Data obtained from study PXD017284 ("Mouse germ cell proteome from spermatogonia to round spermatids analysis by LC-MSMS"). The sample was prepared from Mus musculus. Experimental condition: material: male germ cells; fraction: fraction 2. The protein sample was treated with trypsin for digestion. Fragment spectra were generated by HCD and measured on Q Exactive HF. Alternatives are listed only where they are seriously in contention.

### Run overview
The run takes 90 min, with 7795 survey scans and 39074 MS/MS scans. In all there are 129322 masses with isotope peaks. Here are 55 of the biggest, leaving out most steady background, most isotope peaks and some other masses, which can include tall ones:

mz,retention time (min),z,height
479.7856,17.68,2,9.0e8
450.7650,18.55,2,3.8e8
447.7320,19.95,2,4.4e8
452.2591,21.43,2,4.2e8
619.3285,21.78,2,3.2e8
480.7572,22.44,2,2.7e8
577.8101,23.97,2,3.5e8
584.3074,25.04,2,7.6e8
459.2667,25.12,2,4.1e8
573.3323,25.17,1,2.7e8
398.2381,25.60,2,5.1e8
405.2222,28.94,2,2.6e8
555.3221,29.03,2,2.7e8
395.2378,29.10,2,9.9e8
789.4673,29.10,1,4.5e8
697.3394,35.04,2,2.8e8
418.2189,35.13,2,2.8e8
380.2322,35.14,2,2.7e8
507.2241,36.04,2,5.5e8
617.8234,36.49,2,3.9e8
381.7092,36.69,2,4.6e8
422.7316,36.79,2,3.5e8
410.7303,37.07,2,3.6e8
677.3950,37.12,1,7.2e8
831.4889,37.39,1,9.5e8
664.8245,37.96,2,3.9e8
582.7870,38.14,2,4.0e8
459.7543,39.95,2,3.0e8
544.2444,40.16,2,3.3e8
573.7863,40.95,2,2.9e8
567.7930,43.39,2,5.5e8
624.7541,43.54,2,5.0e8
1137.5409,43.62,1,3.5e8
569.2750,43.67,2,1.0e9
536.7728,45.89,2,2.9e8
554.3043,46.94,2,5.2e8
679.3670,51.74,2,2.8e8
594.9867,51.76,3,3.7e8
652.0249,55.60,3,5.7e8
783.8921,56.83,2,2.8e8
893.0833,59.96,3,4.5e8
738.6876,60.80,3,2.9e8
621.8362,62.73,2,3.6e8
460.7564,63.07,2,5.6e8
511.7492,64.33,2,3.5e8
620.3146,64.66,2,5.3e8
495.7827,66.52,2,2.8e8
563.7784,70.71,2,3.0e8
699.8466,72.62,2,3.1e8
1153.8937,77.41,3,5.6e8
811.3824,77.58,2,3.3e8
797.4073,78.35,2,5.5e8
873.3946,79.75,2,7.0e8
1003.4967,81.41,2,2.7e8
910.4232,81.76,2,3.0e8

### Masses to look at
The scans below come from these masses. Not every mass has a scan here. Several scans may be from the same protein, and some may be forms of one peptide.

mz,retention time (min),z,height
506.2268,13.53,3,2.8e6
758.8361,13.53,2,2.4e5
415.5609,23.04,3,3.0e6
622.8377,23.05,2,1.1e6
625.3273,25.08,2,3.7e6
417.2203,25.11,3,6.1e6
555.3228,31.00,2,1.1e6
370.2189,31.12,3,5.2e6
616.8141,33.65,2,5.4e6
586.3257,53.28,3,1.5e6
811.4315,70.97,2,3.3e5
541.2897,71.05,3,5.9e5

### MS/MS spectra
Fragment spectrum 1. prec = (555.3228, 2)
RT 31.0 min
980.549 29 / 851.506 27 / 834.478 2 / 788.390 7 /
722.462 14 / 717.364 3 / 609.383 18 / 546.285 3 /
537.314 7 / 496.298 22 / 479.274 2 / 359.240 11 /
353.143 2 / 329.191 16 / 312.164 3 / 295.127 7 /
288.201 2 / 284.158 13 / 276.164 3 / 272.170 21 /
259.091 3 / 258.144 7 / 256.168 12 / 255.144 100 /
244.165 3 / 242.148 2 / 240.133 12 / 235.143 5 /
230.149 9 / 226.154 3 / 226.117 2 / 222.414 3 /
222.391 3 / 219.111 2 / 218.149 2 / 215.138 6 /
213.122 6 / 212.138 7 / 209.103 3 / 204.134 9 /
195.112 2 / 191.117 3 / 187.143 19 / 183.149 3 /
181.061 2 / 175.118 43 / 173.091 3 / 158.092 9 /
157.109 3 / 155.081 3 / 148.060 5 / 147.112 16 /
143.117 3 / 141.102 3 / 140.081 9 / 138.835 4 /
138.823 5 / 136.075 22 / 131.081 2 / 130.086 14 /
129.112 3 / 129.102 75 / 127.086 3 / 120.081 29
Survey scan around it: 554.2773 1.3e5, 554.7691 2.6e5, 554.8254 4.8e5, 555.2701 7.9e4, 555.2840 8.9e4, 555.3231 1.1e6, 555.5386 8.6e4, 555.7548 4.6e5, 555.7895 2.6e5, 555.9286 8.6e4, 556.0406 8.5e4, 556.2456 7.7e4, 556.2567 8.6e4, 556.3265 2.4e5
Identified fragments: y1 at 175.118; y2 at 288.201; y3 at 359.240; y4 at 496.298; y5 at 609.383; y6 at 722.462; y7 at 851.506; y8 at 980.549; b2 at 258.144; y1-H2O at 157.109; y1-NH3 at 158.092; y4-NH3 at 479.274; y7-NH3 at 834.478; b2-H2O at 240.133; a2 at 230.149; immonium R at 129.112
Best candidate: KEELLHALR at M+1 (prob. 0.90)

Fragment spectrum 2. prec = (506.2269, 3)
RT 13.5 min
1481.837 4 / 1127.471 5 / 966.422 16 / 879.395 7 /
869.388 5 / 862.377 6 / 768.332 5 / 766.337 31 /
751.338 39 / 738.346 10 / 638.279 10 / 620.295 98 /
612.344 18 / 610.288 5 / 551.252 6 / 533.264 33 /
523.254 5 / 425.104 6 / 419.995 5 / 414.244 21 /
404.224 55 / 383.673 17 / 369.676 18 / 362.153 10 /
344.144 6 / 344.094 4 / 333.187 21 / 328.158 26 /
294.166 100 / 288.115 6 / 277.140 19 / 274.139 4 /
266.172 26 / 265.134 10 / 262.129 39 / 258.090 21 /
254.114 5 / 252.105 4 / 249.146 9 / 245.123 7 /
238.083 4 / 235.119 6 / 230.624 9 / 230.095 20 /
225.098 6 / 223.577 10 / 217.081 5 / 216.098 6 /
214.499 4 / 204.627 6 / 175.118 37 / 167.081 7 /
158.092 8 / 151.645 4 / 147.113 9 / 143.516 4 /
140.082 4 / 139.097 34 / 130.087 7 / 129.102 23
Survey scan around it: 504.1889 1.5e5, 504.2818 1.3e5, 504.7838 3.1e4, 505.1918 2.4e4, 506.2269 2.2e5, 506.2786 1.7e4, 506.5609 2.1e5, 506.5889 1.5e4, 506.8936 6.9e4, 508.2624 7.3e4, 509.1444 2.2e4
Identified fragments: y1 at 175.118; y3 at 333.187; y4 at 404.224; y5 at 533.264; y6 at 620.295; y7 at 751.338; y8 at 879.395; y9 at 966.422; b2 at 294.166; b4 at 551.252; b5 at 638.279; b6 at 766.337; b6^2 at 383.673; y1-NH3 at 158.092; y2-NH3 at 245.123; y8-NH3 at 862.377; b2-NH3 at 277.140; a2 at 266.172; a4 at 523.254; a5 at 610.288; a6 at 738.346; internal SQ at 216.098; internal SE at 217.081; internal PC(cam)-CO at 230.095; internal HP at 235.119; internal PC(cam) at 258.090; internal SEA at 288.115
Best candidate: RHPC(cam)SQMSEAASR (prob. 0.99)

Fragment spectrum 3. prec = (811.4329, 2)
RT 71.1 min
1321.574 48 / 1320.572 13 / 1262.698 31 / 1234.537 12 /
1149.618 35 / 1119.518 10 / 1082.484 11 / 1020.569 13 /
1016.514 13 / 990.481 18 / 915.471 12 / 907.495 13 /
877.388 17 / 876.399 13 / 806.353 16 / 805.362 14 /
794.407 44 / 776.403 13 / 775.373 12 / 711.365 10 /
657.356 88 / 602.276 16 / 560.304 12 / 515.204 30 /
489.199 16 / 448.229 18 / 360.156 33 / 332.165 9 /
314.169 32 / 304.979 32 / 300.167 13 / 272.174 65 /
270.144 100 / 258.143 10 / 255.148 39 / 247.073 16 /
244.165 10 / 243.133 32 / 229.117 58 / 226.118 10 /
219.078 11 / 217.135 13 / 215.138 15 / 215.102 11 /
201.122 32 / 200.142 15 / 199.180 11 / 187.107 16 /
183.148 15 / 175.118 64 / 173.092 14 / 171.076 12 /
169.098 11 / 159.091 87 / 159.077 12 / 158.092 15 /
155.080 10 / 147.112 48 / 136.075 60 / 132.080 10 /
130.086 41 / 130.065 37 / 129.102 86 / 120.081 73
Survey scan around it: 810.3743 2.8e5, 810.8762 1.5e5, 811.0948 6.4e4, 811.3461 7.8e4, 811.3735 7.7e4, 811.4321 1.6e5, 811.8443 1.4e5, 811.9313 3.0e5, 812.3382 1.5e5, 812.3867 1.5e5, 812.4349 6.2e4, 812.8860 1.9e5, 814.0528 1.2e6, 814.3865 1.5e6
Identified fragments: y1 at 147.112; y5 at 560.304; y6 at 657.356; y7 at 794.407; y8 at 907.495; y9 at 1020.569; y10 at 1149.618; y11 at 1262.698; b2 at 229.117; b3 at 360.156; b5 at 602.276; y1-H2O at 129.102; y1-NH3 at 130.086; y2-H2O at 258.143; y7-H2O at 776.403; a2 at 201.122; a3 at 332.165; internal N(deam)MLE at 489.199
Best candidate: LN(deam)MLEIIHPGQVEK (prob. 0.98)

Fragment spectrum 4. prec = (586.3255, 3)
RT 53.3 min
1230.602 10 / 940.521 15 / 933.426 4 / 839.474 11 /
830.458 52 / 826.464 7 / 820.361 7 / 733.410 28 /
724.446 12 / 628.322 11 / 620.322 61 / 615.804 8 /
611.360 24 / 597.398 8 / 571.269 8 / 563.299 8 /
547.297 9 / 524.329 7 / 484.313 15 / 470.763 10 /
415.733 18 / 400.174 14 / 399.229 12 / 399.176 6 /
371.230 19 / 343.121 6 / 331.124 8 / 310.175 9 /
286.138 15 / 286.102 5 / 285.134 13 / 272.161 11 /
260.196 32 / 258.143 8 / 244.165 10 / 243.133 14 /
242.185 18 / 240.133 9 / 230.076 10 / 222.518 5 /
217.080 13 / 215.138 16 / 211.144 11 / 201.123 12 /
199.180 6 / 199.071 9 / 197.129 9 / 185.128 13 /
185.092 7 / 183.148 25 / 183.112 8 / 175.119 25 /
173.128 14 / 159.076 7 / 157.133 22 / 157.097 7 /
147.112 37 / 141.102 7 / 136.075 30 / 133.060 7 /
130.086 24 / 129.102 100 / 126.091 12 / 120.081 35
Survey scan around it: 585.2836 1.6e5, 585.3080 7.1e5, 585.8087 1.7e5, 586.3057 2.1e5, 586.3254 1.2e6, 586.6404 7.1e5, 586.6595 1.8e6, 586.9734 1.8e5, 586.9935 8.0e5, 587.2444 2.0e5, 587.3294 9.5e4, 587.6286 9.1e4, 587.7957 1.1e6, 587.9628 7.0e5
Identified fragments: y1 at 147.112; y2 at 260.196; y5 at 563.299; y6 at 620.322; y7 at 733.410; y8 at 830.458; y8^2 at 415.733; b2 at 242.185; b3 at 371.230; b4 at 484.313; b5 at 597.398; b7 at 826.464; y1-H2O at 129.102; y1-NH3 at 130.086; y12-H2O^2 at 628.322; internal LGS-H2O at 240.133; internal LGS at 258.143; internal NN(deam)T at 331.124; internal PLGSSE at 571.269
Best candidate: LKEIINN(deam)TPLGSSELK (prob. 0.55) or LKEIIN(deam)NTPLGSSELK (prob. 0.35)

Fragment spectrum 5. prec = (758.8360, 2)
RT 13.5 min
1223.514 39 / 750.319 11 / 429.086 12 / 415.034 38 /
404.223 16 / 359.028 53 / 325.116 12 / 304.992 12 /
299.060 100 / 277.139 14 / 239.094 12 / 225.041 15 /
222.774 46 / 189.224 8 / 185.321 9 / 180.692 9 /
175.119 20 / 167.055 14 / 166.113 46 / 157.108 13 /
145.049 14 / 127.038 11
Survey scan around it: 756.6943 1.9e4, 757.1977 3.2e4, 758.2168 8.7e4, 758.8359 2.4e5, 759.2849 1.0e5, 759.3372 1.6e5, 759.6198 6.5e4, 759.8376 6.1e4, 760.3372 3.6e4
Identified fragments: y1 at 175.119; y4 at 404.223; y11 at 1223.514; y1-H2O at 157.108; b2-NH3 at 277.139; p-NH3^2 at 750.319
Best candidate: RHPC(cam)SQMSEAASR (prob. 0.90)

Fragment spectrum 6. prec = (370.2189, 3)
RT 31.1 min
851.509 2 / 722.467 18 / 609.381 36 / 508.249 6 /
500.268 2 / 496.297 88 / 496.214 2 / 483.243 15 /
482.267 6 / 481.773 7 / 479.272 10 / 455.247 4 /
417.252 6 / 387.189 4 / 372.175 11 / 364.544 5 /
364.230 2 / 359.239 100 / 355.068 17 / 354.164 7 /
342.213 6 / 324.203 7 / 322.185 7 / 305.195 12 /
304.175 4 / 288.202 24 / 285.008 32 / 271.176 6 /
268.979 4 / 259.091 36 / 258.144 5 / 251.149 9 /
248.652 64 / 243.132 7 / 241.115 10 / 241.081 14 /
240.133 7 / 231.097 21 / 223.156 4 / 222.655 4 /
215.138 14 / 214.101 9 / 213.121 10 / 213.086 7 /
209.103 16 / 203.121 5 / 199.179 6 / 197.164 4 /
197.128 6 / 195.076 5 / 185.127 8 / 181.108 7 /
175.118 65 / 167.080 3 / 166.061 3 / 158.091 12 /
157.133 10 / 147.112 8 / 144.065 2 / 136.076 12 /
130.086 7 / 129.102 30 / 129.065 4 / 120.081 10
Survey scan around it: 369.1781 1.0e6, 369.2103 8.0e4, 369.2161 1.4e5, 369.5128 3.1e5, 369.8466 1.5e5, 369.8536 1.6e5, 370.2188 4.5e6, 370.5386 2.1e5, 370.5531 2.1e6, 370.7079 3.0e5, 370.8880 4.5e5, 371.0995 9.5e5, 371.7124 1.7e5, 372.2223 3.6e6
Identified fragments: y1 at 175.118; y2 at 288.202; y3 at 359.239; y4 at 496.297; y4^2 at 248.652; y5 at 609.381; y5^2 at 305.195; y6 at 722.467; y7 at 851.509; b2 at 258.144; b3 at 387.189; b4 at 500.268; y1-NH3 at 158.091; y2-NH3 at 271.176; y3-NH3 at 342.213; y4-NH3 at 479.272; y7-H2O^2 at 417.252; y8-H2O^2 at 481.773; b2-H2O at 240.133; b2-NH3 at 241.115; b4-NH3 at 483.243; p-NH3^3 at 364.544; internal AL-CO at 157.133; internal HA-CO at 181.108; internal AL at 185.127; internal HA at 209.103; internal EL-CO at 215.138; internal LH-CO at 223.156; internal EE-CO at 231.097; internal EE-H2O at 241.081; internal EL at 243.132; internal LH at 251.149; internal EE at 259.091; internal LHA at 322.185; internal EEL-H2O at 354.164; internal LLH at 364.230; internal EEL at 372.175
Best candidate: KEELLHALR (prob. 0.99)

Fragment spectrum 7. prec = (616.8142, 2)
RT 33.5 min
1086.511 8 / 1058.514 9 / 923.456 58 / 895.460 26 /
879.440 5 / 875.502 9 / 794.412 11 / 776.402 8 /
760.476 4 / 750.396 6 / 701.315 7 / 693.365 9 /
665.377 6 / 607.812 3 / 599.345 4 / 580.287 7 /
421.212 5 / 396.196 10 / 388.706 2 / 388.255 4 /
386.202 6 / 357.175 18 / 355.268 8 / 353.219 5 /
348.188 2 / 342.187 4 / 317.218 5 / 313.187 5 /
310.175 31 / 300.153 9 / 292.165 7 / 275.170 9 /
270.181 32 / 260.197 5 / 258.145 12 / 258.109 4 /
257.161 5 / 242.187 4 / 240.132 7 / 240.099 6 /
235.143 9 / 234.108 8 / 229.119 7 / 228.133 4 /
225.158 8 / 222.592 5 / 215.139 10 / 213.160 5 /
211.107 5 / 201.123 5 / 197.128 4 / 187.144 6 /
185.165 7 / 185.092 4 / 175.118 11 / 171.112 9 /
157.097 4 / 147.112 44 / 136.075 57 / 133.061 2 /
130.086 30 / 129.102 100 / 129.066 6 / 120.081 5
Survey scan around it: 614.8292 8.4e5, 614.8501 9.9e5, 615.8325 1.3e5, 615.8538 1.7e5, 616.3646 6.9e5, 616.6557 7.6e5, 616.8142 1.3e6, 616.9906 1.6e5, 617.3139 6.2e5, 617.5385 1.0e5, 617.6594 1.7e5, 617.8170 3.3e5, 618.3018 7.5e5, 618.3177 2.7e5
Identified fragments: y1 at 147.112; y2 at 310.175; b2 at 240.099; b3 at 396.196; b5 at 580.287; b6 at 693.365; b7 at 794.412; b8 at 923.456; b9 at 1086.511; y1-H2O at 129.102; y1-NH3 at 130.086; y2-H2O at 292.165; y3-H2O at 421.212; b7-H2O at 776.402; b7-H2O^2 at 388.706; a8 at 895.460; p-H2O^2 at 607.812; immonium Y at 136.075
Best candidate: (pyro)-QQRPSLTEYK (prob. 0.99)

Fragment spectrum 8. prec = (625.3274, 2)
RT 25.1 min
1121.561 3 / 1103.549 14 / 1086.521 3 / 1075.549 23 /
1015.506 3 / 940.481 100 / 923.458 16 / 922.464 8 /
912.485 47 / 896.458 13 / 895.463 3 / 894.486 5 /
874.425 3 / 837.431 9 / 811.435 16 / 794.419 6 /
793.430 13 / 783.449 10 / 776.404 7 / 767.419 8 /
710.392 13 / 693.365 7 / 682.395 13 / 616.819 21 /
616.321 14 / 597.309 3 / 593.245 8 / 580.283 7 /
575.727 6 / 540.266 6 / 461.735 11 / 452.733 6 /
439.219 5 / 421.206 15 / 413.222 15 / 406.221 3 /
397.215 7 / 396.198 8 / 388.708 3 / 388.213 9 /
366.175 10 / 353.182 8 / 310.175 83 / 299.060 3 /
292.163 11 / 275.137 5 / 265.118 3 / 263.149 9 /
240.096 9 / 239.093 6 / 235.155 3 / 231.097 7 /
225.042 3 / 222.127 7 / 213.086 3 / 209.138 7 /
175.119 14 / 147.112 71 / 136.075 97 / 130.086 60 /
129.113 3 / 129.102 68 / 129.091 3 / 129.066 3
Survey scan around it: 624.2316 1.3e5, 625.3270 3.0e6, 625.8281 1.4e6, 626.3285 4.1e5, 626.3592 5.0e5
Relative to scan 7, the neutral mass is about 17.03 Da heavier. The peaks in common include that scan's y1 and y2. Moved by the same mass: scan 7's b3 to 413.222, b5 to 597.309, b6 to 710.392, b7 to 811.435, b8 to 940.481.
Identified fragments: y1 at 147.112; y2 at 310.175; y3 at 439.219; y4 at 540.266; y7 at 837.431; b3 at 413.222; b5 at 597.309; b6 at 710.392; b7 at 811.435; b7^2 at 406.221; b8 at 940.481; b9 at 1103.549; y1-H2O at 129.102; y1-NH3 at 130.086; y2-H2O at 292.163; y3-H2O at 421.206; b2-NH3 at 240.096; b3-NH3 at 396.198; b5-NH3 at 580.283; b6-NH3 at 693.365; b7-H2O at 793.430; b7-NH3 at 794.419; b7-H2O^2 at 397.215; b8-H2O at 922.464; b8-NH3 at 923.458; b8-H2O^2 at 461.735; b9-NH3 at 1086.521; a6 at 682.395; a7 at 783.449; a8 at 912.485; a9 at 1075.549; p-H2O^2 at 616.321; p-NH3^2 at 616.819; internal TE-H2O at 213.086; internal TE at 231.097; immonium R at 129.113; immonium Y at 136.075
Best candidate: QQRPSLTEYK (prob. 0.99)

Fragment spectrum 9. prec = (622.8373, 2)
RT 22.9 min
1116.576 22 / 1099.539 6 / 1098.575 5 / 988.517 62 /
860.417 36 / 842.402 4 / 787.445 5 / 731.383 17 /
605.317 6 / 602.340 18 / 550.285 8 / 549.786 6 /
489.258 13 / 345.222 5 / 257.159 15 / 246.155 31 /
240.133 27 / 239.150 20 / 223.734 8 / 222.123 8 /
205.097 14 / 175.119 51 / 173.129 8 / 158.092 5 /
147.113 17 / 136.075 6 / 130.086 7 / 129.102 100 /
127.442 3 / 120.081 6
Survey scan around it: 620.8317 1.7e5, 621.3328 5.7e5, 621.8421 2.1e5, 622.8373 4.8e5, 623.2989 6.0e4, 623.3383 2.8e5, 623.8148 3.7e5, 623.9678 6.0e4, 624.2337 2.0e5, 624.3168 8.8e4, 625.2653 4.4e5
Identified fragments: y1 at 175.119; y3 at 489.258; y4 at 602.340; y5 at 731.383; y6 at 860.417; y7 at 988.517; y8 at 1116.576; b2 at 257.159; y1-NH3 at 158.092; y6-H2O at 842.402; y8-H2O at 1098.575; y8-NH3 at 1099.539; y8-H2O^2 at 549.786; y8-NH3^2 at 550.285; b2-H2O at 239.150; b2-NH3 at 240.133
Best candidate: KQKEELWQR (prob. 0.99)

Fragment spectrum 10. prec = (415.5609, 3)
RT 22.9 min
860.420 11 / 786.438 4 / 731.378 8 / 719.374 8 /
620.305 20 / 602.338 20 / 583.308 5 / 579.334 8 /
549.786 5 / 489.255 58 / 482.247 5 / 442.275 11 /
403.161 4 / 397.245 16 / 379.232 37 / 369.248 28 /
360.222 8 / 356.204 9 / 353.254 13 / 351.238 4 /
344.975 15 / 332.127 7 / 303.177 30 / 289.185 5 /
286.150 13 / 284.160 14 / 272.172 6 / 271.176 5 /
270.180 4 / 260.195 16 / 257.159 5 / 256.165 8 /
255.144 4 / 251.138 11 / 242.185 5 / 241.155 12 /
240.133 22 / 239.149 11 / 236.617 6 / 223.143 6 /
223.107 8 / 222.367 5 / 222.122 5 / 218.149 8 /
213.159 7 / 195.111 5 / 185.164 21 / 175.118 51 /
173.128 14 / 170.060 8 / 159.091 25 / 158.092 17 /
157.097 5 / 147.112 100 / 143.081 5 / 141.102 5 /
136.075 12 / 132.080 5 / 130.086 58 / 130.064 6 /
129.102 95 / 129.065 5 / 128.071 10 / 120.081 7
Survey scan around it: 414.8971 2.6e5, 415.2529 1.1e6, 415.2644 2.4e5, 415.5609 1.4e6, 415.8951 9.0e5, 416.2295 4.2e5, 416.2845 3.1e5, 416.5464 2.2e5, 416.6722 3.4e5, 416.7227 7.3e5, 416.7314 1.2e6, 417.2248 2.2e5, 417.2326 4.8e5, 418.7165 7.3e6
Same neutral mass as scan 9, in a different charge state and at about the same time. The peaks in common include scan 9's b2, y1, y3, y4, y5 and y6.
Identified fragments: y1 at 175.118; y2 at 303.177; y3 at 489.255; y4 at 602.338; y5 at 731.378; y6 at 860.420; b2 at 257.159; y1-NH3 at 158.092; y2-NH3 at 286.150; y3-NH3^2 at 236.617; y8-H2O^2 at 549.786; b2-H2O at 239.149; b2-NH3 at 240.133; b2-H2O^2 at 120.081; immonium W at 159.091
Best candidate: KQKEELWQR (prob. 0.99)

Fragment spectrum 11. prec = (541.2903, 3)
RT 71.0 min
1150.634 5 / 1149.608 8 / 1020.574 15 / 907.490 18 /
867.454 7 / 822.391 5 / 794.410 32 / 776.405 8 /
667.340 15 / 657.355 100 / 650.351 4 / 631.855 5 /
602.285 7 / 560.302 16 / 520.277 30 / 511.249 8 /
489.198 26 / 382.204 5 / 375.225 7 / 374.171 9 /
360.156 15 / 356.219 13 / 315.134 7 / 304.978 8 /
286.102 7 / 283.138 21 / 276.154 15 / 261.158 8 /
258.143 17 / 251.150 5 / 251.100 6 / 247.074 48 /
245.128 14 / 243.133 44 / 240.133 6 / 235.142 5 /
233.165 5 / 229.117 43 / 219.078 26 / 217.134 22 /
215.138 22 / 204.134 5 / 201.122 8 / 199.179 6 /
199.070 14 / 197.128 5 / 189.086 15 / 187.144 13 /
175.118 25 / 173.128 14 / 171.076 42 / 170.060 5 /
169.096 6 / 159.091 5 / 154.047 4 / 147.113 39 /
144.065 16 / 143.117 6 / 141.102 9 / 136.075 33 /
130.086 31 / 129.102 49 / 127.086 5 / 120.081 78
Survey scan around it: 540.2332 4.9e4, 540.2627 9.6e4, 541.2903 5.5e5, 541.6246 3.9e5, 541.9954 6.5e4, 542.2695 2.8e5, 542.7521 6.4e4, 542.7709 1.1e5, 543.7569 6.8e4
The same neutral mass as scan 3, at another charge and at about the same time. The peaks in common include that scan's b5, y1, y5, y6, y7, y8, y9 and y10.
Identified fragments: y1 at 147.113; y2 at 276.154; y3 at 375.225; y5 at 560.302; y6 at 657.355; y7 at 794.410; y8 at 907.490; y9 at 1020.574; y10 at 1149.608; y11^2 at 631.855; b2 at 229.117; b3 at 360.156; b5 at 602.285; y1-H2O at 129.102; y1-NH3 at 130.086; y2-H2O at 258.143; y7-H2O at 776.405; a2 at 201.122; internal PGQ at 283.138; internal MLE at 374.171; internal PGQV at 382.204; internal N(deam)MLE at 489.198; internal PGQVE at 511.249
Best candidate: LN(deam)MLEIIHPGQVEK (prob. 0.98)

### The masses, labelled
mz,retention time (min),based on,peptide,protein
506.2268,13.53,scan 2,RHPC(cam)SQMSEAASR,Iqcb1
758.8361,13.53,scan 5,RHPC(cam)SQMSEAASR,Iqcb1
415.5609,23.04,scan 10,KQKEELWQR,Ncapg2
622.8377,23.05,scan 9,KQKEELWQR,Ncapg2
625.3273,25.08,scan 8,QQRPSLTEYK,Iqcb1
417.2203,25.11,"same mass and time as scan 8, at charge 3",QQRPSLTEYK,Iqcb1
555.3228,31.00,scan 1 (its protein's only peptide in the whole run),KEELLHALR at M+1,Exd2 (rests on one peptide)
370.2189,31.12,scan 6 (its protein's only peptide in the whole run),KEELLHALR,Exd2 (rests on one peptide)
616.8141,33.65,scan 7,(pyro)-QQRPSLTEYK,Iqcb1
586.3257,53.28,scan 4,LKEIINN(deam)TPLGSSELK (uncertain),Iqcb1
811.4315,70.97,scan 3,LN(deam)MLEIIHPGQVEK,Iqcb1
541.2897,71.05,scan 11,LN(deam)MLEIIHPGQVEK,Iqcb1

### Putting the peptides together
- Scans 2, 3, 4, 5, 7, 8 and 11: 4 peptides of IQ calmodulin-binding motif-containing protein 1 (Iqcb1, Q8BP00). These scans cover residues 32-47, 368-381, 409-418 and 468-480 of its 598 residues.